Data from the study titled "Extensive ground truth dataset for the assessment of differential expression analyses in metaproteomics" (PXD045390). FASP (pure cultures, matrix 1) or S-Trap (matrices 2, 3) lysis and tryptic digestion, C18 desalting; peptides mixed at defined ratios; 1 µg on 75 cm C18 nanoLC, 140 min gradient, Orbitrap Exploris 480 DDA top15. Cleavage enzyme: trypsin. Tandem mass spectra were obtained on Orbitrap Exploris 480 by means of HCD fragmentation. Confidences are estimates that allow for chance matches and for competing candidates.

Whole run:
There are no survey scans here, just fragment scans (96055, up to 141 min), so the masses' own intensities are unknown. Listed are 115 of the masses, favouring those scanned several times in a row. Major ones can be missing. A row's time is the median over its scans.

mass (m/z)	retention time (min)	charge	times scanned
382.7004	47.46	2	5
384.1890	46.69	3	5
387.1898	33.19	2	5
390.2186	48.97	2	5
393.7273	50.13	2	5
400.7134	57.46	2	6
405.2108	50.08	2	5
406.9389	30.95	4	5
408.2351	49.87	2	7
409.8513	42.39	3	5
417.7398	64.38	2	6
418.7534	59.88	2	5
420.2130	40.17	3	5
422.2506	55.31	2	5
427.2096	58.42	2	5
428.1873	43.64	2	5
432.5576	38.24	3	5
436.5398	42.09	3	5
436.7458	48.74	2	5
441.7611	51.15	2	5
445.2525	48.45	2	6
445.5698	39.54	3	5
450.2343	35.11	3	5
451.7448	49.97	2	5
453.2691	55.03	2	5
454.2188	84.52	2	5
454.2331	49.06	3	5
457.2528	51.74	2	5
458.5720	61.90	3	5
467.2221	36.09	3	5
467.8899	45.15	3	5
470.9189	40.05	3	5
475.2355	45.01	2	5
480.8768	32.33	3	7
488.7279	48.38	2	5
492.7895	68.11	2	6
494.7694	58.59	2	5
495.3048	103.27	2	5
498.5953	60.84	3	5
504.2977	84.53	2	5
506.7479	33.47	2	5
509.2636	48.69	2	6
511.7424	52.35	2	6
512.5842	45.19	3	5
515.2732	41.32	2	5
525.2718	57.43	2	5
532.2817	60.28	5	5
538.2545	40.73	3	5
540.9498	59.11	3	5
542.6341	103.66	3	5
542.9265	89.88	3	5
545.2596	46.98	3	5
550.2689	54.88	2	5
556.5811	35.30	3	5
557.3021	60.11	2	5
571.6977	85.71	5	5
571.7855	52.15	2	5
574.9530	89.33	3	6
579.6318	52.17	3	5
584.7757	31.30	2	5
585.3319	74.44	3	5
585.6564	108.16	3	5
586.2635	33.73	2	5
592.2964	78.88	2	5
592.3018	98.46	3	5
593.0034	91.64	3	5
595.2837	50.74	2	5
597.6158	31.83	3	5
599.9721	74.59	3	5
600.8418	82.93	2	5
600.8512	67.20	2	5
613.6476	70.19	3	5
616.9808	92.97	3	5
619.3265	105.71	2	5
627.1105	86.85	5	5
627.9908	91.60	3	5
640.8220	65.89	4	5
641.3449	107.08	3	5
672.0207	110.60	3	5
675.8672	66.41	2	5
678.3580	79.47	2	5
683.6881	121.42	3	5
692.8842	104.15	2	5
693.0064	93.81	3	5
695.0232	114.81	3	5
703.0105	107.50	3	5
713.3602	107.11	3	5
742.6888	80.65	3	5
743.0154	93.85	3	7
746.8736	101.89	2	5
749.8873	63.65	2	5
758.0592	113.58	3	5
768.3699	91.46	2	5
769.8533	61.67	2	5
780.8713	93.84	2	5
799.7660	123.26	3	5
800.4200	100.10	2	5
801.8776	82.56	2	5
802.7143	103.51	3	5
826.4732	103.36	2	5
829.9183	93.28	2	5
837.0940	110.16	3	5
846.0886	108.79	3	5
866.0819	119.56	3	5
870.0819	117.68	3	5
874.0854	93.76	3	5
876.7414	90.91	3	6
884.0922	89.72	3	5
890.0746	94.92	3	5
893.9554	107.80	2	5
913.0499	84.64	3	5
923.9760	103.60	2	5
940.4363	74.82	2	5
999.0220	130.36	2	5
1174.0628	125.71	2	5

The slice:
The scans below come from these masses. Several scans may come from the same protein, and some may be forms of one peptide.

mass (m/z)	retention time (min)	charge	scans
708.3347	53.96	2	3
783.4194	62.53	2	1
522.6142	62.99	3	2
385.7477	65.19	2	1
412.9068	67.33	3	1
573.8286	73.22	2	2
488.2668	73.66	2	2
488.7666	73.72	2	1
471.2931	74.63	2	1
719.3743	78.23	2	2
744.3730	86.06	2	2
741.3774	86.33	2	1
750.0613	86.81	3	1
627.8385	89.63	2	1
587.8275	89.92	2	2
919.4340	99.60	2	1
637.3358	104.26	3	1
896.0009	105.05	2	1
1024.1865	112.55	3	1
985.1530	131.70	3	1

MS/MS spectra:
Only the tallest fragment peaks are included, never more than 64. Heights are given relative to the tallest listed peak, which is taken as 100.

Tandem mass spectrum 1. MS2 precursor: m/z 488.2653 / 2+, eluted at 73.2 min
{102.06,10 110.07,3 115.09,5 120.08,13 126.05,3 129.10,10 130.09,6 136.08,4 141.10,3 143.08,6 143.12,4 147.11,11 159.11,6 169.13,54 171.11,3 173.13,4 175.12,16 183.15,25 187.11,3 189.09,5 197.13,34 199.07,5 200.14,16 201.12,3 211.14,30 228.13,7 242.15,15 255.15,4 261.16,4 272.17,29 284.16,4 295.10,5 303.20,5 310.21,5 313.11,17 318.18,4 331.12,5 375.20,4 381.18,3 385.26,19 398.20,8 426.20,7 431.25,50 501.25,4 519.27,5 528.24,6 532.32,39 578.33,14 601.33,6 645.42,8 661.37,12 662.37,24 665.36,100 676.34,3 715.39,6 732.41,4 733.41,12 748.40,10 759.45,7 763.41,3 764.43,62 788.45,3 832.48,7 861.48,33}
Potential peptides:
* ESNLFIPR (confident)
Ion assignments:
175.12 y1
272.17 y2
385.26 y3
532.32 y4
759.45 y6
331.12 b3
255.15 y2-NH3
199.07 b2-H2O
313.11 b3-H2O
426.20 b4-H2O
102.06 a1
189.09 a2
375.20 internal NLF
120.08 imm F
Likely co-fragmented peptide: LPVSFGAGVK [z=2] - y1 147.11, b2 211.14, y3 303.20, b3 310.21, y6 578.33, b6 601.33, y7 665.36, y8 764.43, y9 861.48

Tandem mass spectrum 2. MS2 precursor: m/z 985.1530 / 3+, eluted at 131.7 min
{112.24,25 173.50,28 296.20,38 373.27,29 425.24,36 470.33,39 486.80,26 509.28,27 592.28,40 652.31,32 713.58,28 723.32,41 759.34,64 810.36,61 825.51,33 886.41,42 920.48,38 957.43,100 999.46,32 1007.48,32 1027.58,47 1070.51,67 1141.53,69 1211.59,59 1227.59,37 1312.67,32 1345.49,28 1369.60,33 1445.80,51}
Potential peptides:
* IPQSEELDSLNAATATGIALFSMASAMGR picked at isotope +1 (leaning)
* IPQSEELDSLN(deam)AATATGIALFSMASAMGR (doubtful)
Ion assignments (top candidate):
592.28 y6
723.32 y7
810.36 y8
957.43 y9
1070.51 y10
999.46 b9

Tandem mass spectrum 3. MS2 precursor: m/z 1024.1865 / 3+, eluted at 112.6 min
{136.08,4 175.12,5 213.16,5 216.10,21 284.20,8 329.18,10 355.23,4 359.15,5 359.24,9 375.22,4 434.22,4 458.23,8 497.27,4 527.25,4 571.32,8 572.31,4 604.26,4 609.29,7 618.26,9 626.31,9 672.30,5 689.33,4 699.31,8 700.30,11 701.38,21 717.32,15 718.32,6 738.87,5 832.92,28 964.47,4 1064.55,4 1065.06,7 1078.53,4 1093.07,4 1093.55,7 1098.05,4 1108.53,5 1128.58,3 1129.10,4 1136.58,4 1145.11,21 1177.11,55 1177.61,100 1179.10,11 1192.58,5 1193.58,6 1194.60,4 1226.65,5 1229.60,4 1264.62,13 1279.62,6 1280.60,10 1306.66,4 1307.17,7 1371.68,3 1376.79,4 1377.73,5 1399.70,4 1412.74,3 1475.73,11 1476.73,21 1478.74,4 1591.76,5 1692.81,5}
Potential peptides: none found
Part of the spectrum fits: TNIEC(cam)VPAGPFSGPMVVSM(ox)RPLAPADAIR [z=3] - y1 175.12, b2 216.10, b3 329.18, y3 359.24, b4 458.23, b5 618.26, b6 717.32

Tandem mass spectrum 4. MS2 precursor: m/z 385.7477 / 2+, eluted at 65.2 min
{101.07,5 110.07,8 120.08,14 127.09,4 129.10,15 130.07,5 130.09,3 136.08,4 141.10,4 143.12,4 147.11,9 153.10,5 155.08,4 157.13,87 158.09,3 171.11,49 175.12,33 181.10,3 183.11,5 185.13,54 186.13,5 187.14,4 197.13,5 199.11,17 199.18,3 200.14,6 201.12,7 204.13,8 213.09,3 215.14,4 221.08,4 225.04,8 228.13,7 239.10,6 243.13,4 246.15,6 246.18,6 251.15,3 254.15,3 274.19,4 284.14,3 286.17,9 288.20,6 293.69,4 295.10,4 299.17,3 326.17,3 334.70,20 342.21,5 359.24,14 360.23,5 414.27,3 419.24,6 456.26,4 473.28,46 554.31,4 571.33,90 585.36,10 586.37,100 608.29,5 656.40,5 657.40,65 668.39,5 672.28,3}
Potential peptides: unidentified

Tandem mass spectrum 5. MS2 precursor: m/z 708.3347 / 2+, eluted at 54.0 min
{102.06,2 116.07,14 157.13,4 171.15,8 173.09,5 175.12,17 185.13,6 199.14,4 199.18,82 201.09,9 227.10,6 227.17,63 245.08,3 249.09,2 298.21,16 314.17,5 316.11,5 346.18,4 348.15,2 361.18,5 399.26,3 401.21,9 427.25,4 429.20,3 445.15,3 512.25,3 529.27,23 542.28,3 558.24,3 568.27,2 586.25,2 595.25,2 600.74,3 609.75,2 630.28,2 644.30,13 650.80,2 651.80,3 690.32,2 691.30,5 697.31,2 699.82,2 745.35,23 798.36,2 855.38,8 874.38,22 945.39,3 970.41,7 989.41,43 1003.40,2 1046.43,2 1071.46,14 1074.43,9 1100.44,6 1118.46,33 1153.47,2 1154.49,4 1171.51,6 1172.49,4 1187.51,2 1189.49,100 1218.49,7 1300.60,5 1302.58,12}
Potential peptides:
* ILAEDETDQREP (confident)
Ion assignments:
116.07 y1
401.21 y3
529.27 y4
644.30 y5
745.35 y6
874.38 y7
989.41 y8
1118.46 y9
1189.49 y10
595.25 y10^2
1302.58 y11
651.80 y11^2
227.17 b2
298.21 b3
427.25 b4
542.28 b5
1300.60 b11
650.80 b11^2
227.10 y2-H2O
512.25 y4-NH3
1100.44 y9-H2O
586.25 y10-H2O^2
199.18 a2
399.26 a4
699.82 p-NH3^2
157.13 internal LA-CO
173.09 internal AE-CO
185.13 internal LA
201.09 internal AE
245.08 internal ED
314.17 internal LAE
316.11 internal AED
429.20 internal LAED
445.15 internal AEDE
102.06 imm E

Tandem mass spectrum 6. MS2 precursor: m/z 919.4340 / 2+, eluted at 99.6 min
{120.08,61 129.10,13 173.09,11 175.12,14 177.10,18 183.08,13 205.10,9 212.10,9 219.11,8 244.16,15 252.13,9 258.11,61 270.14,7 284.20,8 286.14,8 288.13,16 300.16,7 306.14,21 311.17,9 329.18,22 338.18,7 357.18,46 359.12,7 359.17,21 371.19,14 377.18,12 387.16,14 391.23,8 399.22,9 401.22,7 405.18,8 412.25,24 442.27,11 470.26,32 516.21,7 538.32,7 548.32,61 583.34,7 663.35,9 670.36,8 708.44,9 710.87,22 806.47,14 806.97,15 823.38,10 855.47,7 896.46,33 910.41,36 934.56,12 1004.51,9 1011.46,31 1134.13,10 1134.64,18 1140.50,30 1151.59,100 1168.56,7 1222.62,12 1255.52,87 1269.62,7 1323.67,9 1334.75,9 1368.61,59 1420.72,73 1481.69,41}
Potential peptides:
* ADAVLLDETSC(cam)DPLYR (confident)
Ion assignments:
175.12 y1
338.18 y2
548.32 y4
663.35 y5
823.38 y6
910.41 y7
1011.46 y8
1140.50 y9
1255.52 y10
1368.61 y11
1481.69 y12
258.11 b3
357.18 b4
470.26 b5
583.34 b6
329.18 a4
442.27 a5
284.20 internal AVL
286.14 internal DAV
399.22 internal DAVL
Likely co-fragmented peptide: FASLPTAPSAPPVMEPAR [z=2] - b2 219.11, b3 306.14, y8 896.46, y11 1151.59, y12 1222.62, y13 1323.67, y14 1420.72

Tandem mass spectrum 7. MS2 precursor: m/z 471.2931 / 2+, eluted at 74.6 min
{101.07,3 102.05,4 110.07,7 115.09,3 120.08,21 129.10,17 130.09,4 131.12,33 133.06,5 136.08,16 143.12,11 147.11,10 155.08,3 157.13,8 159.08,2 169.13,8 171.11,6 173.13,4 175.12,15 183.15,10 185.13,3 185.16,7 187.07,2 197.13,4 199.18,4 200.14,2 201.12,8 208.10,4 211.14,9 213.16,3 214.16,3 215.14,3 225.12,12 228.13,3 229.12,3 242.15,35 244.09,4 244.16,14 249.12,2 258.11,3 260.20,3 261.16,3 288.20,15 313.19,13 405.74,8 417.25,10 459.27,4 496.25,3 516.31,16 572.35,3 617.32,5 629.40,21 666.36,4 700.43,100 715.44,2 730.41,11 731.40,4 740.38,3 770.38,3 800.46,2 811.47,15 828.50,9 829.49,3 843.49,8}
Potential peptides:
* LQALVEIR (confident)
Ion assignments:
175.12 y1
288.20 y2
417.25 y3
516.31 y4
629.40 y5
700.43 y6
242.15 b2
313.19 b3
811.47 y7-NH3
405.74 y7-H2O^2
225.12 b2-NH3
214.16 a2
157.13 internal AL-CO
185.13 internal AL
185.16 internal LV-CO
201.12 internal VE-CO
213.16 internal LV
229.12 internal VE
101.07 imm Q
102.05 imm E

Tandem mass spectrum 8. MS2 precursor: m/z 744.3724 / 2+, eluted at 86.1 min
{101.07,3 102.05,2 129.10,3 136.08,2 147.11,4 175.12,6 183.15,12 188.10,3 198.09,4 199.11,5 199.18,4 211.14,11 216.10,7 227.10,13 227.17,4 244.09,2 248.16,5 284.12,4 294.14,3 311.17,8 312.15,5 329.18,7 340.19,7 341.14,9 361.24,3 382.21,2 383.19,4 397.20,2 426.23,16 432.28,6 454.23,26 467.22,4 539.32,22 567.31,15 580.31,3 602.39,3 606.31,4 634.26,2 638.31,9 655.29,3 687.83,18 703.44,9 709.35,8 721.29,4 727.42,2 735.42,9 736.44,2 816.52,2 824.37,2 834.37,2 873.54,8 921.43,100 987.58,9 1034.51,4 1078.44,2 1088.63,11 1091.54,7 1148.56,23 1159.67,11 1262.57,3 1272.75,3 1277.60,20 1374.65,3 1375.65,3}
Potential peptides:
* LPEGGIPDEIYER (confident)
Ion assignments:
175.12 y1
467.22 y3
580.31 y4
709.35 y5
824.37 y6
921.43 y7
1034.51 y8
1091.54 y9
1148.56 y10
1277.60 y11
1374.65 y12
687.83 y12^2
211.14 b2
340.19 b3
397.20 b4
454.23 b5
567.31 b6
183.15 a2
426.23 a5
539.32 a6
199.11 internal PE-CO
227.10 internal PE
244.09 internal EGG
284.12 internal PEG
341.14 internal PEGG
383.19 internal GIPD
102.05 imm E
136.08 imm Y
1375.65 y12 13C
Likely co-fragmented peptide: QSIATNGITGIALTK [z=2] - y1 147.11, b2 216.10, y2 248.16, b3 329.18, y3 361.24, y4 432.28, y6 602.39, y7 703.44, y9 873.54, y10 987.58, y11 1088.63, y12 1159.67, y13 1272.75

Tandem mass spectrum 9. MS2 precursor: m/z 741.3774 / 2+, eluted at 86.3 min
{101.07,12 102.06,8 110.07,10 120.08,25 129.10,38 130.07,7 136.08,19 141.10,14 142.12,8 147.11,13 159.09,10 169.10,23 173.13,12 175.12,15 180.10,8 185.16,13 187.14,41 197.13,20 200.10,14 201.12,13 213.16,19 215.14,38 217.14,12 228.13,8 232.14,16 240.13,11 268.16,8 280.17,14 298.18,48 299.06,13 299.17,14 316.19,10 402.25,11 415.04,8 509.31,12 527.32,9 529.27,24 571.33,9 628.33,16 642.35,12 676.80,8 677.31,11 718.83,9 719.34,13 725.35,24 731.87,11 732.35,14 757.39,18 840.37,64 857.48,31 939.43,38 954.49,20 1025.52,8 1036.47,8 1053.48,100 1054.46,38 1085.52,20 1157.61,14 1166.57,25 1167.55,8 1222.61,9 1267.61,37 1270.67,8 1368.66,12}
Potential peptides:
* ITTINVDC(cam)YGIGR (confident)
Ion assignments:
175.12 y1
232.14 y2
402.25 y4
725.35 y6
840.37 y7
939.43 y8
1053.48 y9
1166.57 y10
1267.61 y11
1368.66 y12
215.14 b2
316.19 b3
197.13 b2-H2O
298.18 b3-H2O
187.14 a2
228.13 internal IN
136.08 imm Y

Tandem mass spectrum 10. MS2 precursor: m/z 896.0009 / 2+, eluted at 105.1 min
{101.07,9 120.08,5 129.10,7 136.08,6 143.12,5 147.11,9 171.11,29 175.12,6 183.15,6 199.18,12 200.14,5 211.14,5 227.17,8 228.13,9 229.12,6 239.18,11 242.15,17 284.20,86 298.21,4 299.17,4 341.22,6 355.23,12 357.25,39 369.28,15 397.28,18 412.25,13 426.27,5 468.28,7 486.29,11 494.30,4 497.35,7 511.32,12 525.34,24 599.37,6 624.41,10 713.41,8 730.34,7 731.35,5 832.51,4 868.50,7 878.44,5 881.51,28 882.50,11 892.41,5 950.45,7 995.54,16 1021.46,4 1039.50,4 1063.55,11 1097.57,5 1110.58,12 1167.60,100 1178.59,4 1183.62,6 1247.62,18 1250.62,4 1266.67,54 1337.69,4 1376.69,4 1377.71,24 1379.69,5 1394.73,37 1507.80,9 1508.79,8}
Potential peptides:
* IVALGGIYPRQREYR (leaning)
Ion assignments:
175.12 y1
1167.60 y8
1337.69 y10
1394.73 y11
1507.80 y12
284.20 b3
397.28 b4
511.32 b6
624.41 b7
1377.71 y11-NH3
369.28 a4
228.13 internal LGG
242.15 internal ALG
299.17 internal ALGG
341.22 internal VALG
101.07 imm Q
136.08 imm Y

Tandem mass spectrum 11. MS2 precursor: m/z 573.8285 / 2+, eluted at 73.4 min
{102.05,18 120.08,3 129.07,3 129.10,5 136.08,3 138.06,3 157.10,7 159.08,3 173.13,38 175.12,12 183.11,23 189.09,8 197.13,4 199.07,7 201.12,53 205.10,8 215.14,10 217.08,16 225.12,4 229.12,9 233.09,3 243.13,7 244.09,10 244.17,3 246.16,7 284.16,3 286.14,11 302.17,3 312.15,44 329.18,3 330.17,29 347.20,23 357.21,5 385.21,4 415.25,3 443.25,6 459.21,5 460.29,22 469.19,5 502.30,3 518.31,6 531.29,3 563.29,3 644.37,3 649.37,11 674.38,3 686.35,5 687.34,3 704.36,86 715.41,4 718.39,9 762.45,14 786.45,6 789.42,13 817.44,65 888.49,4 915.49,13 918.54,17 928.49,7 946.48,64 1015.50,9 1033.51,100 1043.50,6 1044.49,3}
Potential peptides:
* VEGVLPILER plus a sodium ion in place of a proton (+21.982 Da), site not determined (tentative)
Ion assignments:
175.12 y1
649.37 y5
762.45 y6
918.54 y8
229.12 b2
286.14 b3
385.21 b4
201.12 a2
357.21 a4
102.05 imm E

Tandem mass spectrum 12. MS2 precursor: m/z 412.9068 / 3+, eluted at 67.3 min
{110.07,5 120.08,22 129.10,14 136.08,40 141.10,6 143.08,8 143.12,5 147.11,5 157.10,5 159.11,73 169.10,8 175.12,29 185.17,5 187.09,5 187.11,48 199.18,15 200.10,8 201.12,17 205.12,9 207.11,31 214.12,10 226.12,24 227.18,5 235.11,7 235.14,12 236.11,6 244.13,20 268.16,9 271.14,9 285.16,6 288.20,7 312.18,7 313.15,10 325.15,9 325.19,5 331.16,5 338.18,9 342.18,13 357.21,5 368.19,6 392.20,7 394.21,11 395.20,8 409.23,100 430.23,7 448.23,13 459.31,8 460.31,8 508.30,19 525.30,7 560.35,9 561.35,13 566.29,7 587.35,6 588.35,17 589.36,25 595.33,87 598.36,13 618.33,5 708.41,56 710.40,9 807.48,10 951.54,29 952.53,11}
Potential peptides:
* VSVGSVLSVPHR (confident)
Ion assignments:
175.12 y1
312.18 y2
409.23 y3
205.12 y3^2
508.30 y4
595.33 y5
708.41 y6
807.48 y7
951.54 y9
187.11 b2
430.23 b5
392.20 y3-NH3
169.10 b2-H2O
268.16 b3-H2O
325.19 b4-H2O
159.11 a2
129.10 internal VG-CO
157.10 internal VG
201.12 internal LS
226.12 internal SVG-H2O
244.13 internal SVG
331.16 internal SVGS
357.21 internal GSVL
110.07 imm H

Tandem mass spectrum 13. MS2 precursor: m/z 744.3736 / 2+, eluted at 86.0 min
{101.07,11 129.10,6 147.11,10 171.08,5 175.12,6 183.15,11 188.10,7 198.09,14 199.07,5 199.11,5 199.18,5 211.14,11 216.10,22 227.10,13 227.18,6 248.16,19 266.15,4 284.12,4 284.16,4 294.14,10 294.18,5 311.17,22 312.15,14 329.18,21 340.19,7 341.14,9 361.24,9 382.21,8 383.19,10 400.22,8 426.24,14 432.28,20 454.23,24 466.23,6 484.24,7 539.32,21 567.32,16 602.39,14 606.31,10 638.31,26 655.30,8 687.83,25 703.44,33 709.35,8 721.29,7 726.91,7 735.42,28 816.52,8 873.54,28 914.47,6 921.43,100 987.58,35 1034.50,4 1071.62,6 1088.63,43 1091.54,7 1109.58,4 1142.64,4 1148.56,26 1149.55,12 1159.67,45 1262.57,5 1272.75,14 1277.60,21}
Same precursor as scan 8 and at about the same time. The peaks in common include that scan's b6, y1, y5, y7, y9, y10, y11 and y12^2.
Potential peptides:
* LPEGGIPDEIYER (confident)
Ion assignments:
175.12 y1
709.35 y5
921.43 y7
1091.54 y9
1148.56 y10
1277.60 y11
687.83 y12^2
211.14 b2
340.19 b3
454.23 b5
567.32 b6
183.15 a2
426.24 a5
539.32 a6
284.12 internal PEG
383.19 internal GIPD
Likely co-fragmented peptide: QSIATNGITGIALTK [z=2] - y1 147.11, b2 216.10, y2 248.16, b3 329.18, y3 361.24, b4 400.22, y4 432.28, y6 602.39, y7 703.44, y8 816.52, y9 873.54, y10 987.58, y11 1088.63, y12 1159.67, y13 1272.75

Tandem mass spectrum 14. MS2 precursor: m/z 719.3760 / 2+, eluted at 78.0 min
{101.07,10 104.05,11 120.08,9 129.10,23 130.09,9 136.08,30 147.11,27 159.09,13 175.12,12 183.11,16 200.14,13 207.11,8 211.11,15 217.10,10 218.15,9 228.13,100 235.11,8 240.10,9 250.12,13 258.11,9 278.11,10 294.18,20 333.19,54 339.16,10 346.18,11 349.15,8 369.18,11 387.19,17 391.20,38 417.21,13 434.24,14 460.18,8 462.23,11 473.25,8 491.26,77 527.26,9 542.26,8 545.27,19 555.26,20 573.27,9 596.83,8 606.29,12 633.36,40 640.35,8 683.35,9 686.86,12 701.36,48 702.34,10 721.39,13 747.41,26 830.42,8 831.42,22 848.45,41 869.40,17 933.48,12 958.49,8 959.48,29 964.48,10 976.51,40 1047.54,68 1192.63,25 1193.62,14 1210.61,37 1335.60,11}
Potential peptides:
* LNYAQQSPELFK (confident)
Ion assignments:
147.11 y1
294.18 y2
633.36 y5
848.45 y7
976.51 y8
1047.54 y9
1210.61 y10
228.13 b2
391.20 b3
462.23 b4
129.10 y1-H2O
130.09 y1-NH3
831.42 y7-NH3
958.49 y8-H2O
959.48 y8-NH3
211.11 b2-NH3
200.14 a2
434.24 a4
207.11 internal YA-CO
235.11 internal YA
250.12 internal NY-CO
278.11 internal NY
349.15 internal NYA
101.07 imm Q
120.08 imm F
136.08 imm Y

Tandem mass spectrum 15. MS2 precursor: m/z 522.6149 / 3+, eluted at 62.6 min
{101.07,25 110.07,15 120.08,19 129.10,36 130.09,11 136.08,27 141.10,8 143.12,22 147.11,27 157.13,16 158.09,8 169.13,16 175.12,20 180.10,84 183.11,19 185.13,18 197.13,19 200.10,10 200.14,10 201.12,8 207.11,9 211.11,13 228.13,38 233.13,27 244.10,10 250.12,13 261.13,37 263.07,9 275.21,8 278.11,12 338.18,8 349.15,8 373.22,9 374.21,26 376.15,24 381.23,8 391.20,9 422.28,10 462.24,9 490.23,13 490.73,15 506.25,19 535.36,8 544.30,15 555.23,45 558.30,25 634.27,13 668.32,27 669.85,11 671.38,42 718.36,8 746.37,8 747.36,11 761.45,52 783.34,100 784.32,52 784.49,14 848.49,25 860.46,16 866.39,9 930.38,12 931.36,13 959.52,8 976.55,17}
Against scan 14, this peptide measures about 128.09 Da heavier. Recurring here: scan 14's b2, b3, b4 and y1. Moved by the same mass: scan 14's y2 to 422.28 (y3 here), y5 to 761.45 (y6 here), y7 to 976.55 (y8 here).
Potential peptides:
* LNYAQQSPELFKK (confident)
Ion assignments:
147.11 y1
275.21 y2
422.28 y3
535.36 y4
761.45 y6
381.23 y6^2
848.49 y7
976.55 y8
669.85 y11^2
228.13 b2
391.20 b3
462.24 b4
718.36 b6
129.10 y1-H2O
130.09 y1-NH3
959.52 y8-NH3
544.30 y9-NH3^2
211.11 b2-NH3
200.14 a2
349.15 internal NYA
101.07 imm Q
120.08 imm F
136.08 imm Y
Likely co-fragmented peptide: LM(ox)DIGC(cam)YR [z=2] - y1 175.12, b2 261.13, y2 338.18, b3 376.15, y4 555.23, y5 668.32, y6 783.34

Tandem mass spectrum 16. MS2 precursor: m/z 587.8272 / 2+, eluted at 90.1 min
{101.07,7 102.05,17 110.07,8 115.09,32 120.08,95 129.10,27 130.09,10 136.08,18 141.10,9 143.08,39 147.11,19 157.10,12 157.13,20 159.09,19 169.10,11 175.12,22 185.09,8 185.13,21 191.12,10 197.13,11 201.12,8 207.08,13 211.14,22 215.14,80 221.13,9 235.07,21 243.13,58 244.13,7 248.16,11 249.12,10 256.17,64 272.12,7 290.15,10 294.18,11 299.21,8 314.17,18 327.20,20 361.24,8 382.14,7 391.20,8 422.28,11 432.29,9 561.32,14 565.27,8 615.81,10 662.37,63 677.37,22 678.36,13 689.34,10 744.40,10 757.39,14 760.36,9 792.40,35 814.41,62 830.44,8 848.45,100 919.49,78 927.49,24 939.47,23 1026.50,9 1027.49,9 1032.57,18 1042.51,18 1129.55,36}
Potential peptides:
* AALAWTEALTK (confident)
Ion assignments:
147.11 y1
248.16 y2
361.24 y3
432.29 y4
561.32 y5
662.37 y6
848.45 y7
919.49 y8
1032.57 y9
143.08 b2
256.17 b3
327.20 b4
814.41 b8
927.49 b9
129.10 y1-H2O
130.09 y1-NH3
830.44 y7-H2O
115.09 a2
299.21 a4
157.13 internal AL-CO
185.13 internal AL
197.13 internal LT-H2O
215.14 internal LT
102.05 imm E
159.09 imm W
Likely co-fragmented peptide: LEAAFTSDLGGYDKFK [z=3] - b2 243.13, y2 294.18, b3 314.17, y3 422.28, y6 757.39, y9 1042.51, y10 1129.55

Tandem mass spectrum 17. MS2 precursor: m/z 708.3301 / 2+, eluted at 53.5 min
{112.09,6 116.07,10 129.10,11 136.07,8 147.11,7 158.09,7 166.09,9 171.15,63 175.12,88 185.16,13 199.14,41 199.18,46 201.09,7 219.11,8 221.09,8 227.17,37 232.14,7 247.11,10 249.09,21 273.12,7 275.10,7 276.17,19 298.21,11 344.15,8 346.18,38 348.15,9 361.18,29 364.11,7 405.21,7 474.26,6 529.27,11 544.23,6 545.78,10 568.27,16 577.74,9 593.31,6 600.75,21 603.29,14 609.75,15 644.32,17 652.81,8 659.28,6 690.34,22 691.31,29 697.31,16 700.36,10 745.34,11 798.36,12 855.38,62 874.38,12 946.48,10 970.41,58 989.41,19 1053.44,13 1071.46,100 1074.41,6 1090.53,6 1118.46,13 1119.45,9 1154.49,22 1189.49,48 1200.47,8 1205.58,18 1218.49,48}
The same precursor as scan 5 and at about the same time. Shared peaks include that scan's b2, b3, y1, y4, y6, y8, y9 and y10.
Potential peptides:
* ILAEDETDQREP (fairly confident)
Ion assignments:
116.07 y1
529.27 y4
745.34 y6
989.41 y8
1118.46 y9
1189.49 y10
227.17 b2
298.21 b3
199.18 a2
112.09 imm R-NH3
Likely co-fragmented peptide: VVM(ox)TDGTEYETR [z=2] - y1 175.12, b2 199.14, y2 276.17, b3 346.18, y3 405.21, y4 568.27, y5 697.31, y6 798.36, y7 855.38, y8 970.41, y9 1071.46, y10 1218.49

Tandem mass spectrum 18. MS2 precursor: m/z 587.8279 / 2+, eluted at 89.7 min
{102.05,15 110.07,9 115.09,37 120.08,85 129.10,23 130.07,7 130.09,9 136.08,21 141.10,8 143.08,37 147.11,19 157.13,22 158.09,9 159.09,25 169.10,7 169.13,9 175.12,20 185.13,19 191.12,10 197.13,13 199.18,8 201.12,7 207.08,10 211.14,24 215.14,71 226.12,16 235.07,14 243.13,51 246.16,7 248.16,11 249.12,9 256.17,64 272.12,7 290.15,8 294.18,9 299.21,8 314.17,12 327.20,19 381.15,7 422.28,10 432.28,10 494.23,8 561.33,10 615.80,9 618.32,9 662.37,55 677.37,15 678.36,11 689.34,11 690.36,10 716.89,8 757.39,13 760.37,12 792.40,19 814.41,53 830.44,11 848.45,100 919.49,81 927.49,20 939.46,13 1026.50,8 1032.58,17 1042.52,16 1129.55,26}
Same precursor as scan 16 and at about the same time. Shared peaks include that scan's y1, y2, y4, y5, y6, y7, y8 and y9.
Potential peptides:
* AALAWTEALTK (confident)
Ion assignments:
147.11 y1
248.16 y2
432.28 y4
561.33 y5
662.37 y6
848.45 y7
919.49 y8
1032.58 y9
143.08 b2
256.17 b3
327.20 b4
814.41 b8
927.49 b9
129.10 y1-H2O
130.09 y1-NH3
830.44 y7-H2O
115.09 a2
299.21 a4
157.13 internal AL-CO
185.13 internal AL
197.13 internal LT-H2O
215.14 internal LT
102.05 imm E
159.09 imm W
Likely co-fragmented peptide: LEAAFTSDLGGYDKFK [z=3] - b2 243.13, y2 294.18, b3 314.17, y3 422.28, y6 757.39, y9 1042.52, y10 1129.55

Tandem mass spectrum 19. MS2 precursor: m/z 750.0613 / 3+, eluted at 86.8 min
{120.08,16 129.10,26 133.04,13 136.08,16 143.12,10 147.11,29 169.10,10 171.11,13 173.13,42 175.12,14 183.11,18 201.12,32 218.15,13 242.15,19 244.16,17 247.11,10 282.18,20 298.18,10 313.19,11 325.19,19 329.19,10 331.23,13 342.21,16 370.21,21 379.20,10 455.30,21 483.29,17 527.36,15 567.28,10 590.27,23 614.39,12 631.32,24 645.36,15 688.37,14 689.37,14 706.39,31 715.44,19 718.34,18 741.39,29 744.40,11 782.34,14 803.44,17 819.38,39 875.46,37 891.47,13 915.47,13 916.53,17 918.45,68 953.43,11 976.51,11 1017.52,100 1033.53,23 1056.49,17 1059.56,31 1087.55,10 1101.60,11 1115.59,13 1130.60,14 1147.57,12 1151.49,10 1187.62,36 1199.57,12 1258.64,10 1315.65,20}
Potential peptides:
* QIHIVDPIGGANGTC(cam)TSPVLAK (confident)
Ion assignments:
147.11 y1
218.15 y2
331.23 y3
527.36 y5
614.39 y6
715.44 y7
875.46 y8
976.51 y9
1033.53 y10
1147.57 y11
242.15 b2
379.20 b3
706.39 b6
803.44 b7
916.53 b8
1101.60 b11
129.10 y1-H2O
201.12 y2-NH3
1315.65 y14-NH3
688.37 b6-H2O
689.37 b6-NH3
744.40 p-NH3^3
325.19 internal PIGG
133.04 imm C(cam)
Likely co-fragmented peptide: LAGAGIVVTDDEALR [z=2] - y1 175.12, b4 313.19, b5 370.21, b6 483.29, y7 819.38, y8 918.45, y9 1017.52, y10 1130.60, y11 1187.62

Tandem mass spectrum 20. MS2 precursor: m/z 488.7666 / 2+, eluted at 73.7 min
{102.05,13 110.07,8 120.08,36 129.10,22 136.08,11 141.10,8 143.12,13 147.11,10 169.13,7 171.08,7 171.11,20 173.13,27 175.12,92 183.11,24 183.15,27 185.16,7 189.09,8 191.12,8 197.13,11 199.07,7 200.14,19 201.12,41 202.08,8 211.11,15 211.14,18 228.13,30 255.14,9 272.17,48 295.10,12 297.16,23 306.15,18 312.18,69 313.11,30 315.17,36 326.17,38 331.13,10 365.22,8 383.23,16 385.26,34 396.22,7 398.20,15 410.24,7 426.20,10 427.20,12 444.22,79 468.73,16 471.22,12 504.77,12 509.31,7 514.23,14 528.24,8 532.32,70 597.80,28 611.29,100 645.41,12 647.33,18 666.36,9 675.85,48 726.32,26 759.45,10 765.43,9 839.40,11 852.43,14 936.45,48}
Potential peptides:
* ESNLFIPR picked at isotope +1 (confident)
Ion assignments:
175.12 y1
272.17 y2
385.26 y3
532.32 y4
645.41 y5
759.45 y6
331.13 b3
255.14 y2-NH3
199.07 b2-H2O
313.11 b3-H2O
426.20 b4-H2O
102.05 a1
189.09 a2
297.16 internal SNL-H2O
315.17 internal SNL
120.08 imm F

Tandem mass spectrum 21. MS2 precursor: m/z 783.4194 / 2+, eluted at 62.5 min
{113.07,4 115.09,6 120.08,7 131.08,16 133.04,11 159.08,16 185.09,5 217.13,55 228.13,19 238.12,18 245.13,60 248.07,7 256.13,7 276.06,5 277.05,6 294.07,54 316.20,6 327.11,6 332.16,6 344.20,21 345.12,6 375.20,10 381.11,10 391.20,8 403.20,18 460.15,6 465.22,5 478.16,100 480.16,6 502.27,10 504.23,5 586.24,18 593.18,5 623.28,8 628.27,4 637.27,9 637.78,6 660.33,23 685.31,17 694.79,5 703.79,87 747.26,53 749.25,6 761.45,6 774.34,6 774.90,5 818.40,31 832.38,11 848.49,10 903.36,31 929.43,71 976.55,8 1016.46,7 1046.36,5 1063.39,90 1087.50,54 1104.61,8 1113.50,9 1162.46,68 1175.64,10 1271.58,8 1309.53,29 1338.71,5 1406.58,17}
The same neutral mass as scan 15, in a different charge state and at about the same time. The peaks in common include scan 15's b2, b3, y6, y7 and y8.
Potential peptides:
* LNYAQQSPELFKK (fairly confident)
Ion assignments:
761.45 y6
848.49 y7
976.55 y8
1104.61 y9
1175.64 y10
1338.71 y11
228.13 b2
391.20 b3
120.08 imm F
Likely co-fragmented peptide: ASPFVC(cam)RPGDPSC(cam)D [z=2] - b2 159.08, b3 256.13, y2 294.07, y3 381.11, b4 403.20, y4 478.16, b5 502.27, y7 747.26, b7 818.40, y8 903.36, y9 1063.39, b10 1087.50, y10 1162.46, b12 1271.58, y11 1309.53, y12 1406.58

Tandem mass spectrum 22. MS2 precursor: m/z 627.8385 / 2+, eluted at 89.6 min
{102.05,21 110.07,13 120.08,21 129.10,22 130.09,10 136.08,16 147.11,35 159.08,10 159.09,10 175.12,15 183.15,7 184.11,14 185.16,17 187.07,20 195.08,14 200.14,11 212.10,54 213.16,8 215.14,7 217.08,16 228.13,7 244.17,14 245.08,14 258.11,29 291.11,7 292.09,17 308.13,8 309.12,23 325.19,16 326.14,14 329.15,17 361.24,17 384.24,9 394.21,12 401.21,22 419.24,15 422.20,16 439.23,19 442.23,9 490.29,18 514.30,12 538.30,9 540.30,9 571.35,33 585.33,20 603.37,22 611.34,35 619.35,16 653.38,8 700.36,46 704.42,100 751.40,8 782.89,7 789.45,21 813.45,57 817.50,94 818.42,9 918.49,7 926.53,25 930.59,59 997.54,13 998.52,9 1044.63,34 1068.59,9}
Potential peptides:
* GEAALLDALPER (tentative)
* GEAAILDALPER (tentative)
Ion assignments (top candidate):
175.12 y1
401.21 y3
514.30 y4
585.33 y5
700.36 y6
813.45 y7
926.53 y8
187.07 b2
258.11 b3
329.15 b4
442.23 b5
159.08 a2
102.05 imm E
Likely co-fragmented peptide: NPNLITLETIK [z=2] - y1 147.11, b2 212.10, y3 361.24, b4 439.23, y4 490.29, y5 603.37, y6 704.42, y7 817.50, y8 930.59, y9 1044.63

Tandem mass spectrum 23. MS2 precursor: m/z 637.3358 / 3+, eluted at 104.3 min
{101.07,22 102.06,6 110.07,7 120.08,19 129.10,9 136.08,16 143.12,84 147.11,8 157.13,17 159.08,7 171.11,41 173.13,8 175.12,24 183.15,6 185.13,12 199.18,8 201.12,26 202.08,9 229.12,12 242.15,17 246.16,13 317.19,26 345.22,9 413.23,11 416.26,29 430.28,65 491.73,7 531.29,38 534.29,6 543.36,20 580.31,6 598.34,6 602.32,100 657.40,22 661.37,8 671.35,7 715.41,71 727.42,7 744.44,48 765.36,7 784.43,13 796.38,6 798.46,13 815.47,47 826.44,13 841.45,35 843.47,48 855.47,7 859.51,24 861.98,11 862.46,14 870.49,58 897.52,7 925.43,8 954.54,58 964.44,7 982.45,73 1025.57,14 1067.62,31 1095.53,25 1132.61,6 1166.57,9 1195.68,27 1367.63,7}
Potential peptides:
* DLLTHSEEGIASNILAAR (confident)
Ion assignments:
175.12 y1
246.16 y2
317.19 y3
430.28 y4
543.36 y5
657.40 y6
744.44 y7
815.47 y8
841.45 y16^2
229.12 b2
580.31 b5
796.38 b7
925.43 b8
982.45 b9
491.73 b9^2
1095.53 b10
1166.57 b11
1367.63 b13
727.42 y7-NH3
964.44 b9-H2O
201.12 a2
242.15 internal GIA
102.06 imm E
110.07 imm H
Likely co-fragmented peptide: AVSANRLELLQIADAVAR [z=3] - b2 171.11, y3 345.22, y4 416.26, y5 531.29, y6 602.32, y7 715.41, y8 843.47, b9 954.54, b10 1067.62, b11 1195.68

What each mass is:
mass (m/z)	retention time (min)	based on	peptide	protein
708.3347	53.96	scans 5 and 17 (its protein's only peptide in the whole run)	ILAEDETDQREP	fixS1 (rests on one peptide)
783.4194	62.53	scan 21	LNYAQQSPELFKK	Carboxymuconolactone decarboxylase-like domain-containing protein (Q1MEB3)
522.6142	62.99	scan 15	LNYAQQSPELFKK	Carboxymuconolactone decarboxylase-like domain-containing protein (Q1MEB3)
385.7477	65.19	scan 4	unassigned	-
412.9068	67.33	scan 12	VSVGSVLSVPHR	rRNA methyltransferase (Q1MCS7)
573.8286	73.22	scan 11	VEGVLPILER with a sodium ion in place of a proton (+21.982 Da); the site is not settled (only a guess)	rRNA methyltransferase (Q1MCS7), if the peptide is right
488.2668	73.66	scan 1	ESNLFIPR	Carboxymuconolactone decarboxylase-like domain-containing protein (Q1MEB3)
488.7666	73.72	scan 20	ESNLFIPR picked at isotope +1	Carboxymuconolactone decarboxylase-like domain-containing protein (Q1MEB3)
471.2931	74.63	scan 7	LQALVEIR	Carboxymuconolactone decarboxylase-like domain-containing protein (Q1MEB3)
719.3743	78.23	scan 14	LNYAQQSPELFK	Carboxymuconolactone decarboxylase-like domain-containing protein (Q1MEB3)
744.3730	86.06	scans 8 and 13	LPEGGIPDEIYER	Carboxymuconolactone decarboxylase-like domain-containing protein (Q1MEB3)
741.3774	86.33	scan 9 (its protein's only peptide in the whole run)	ITTINVDC(cam)YGIGR	Transcriptional regulator (Q1M7B8) (rests on one peptide)
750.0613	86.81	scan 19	QIHIVDPIGGANGTC(cam)TSPVLAK	Transcriptional regulator (Q1MF07)
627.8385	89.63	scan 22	GEAALLDALPER (I or L uncertain)	rRNA methyltransferase (Q1MCS7)
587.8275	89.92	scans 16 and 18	AALAWTEALTK	Carboxymuconolactone decarboxylase-like domain-containing protein (Q1MEB3)
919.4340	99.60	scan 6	ADAVLLDETSC(cam)DPLYR	rRNA methyltransferase (Q1MCS7)
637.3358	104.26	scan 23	DLLTHSEEGIASNILAAR	Transcriptional regulator (Q1MF07)
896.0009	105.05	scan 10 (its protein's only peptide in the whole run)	IVALGGIYPRQREYR (uncertain)	FAD-binding protein (A0A6P0DB97), if the peptide is right (rests on one peptide)
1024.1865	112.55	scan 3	unassigned	-
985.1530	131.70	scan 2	IPQSEELDSLNAATATGIALFSMASAMGR picked at isotope +1 (uncertain)	rRNA methyltransferase (Q1MCS7)

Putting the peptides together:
- Scans 1, 7, 8, 13, 14, 15, 16, 18, 20 and 21: 6 peptides of Carboxymuconolactone decarboxylase-like domain-containing protein (RL3226, Q1MEB3, Rhizobium johnstonii). These scans cover residues 5-17, 34-41, 77-84 and 87-110 of its 159 residues.
- Scans 2, 6, 12 and 22: 4 peptides of rRNA methyltransferase (RL3763, Q1MCS7, Rhizobium johnstonii). These scans cover residues 70-81, 108-123, 128-139 and 202-230 of its 231 residues. Scan 11 may belong here too.
- Scans 19 and 23: 2 peptides of Transcriptional regulator (RL2978, Q1MF07, Rhizobium johnstonii). These scans cover residues 49-66 and 144-165 of its 182 residues.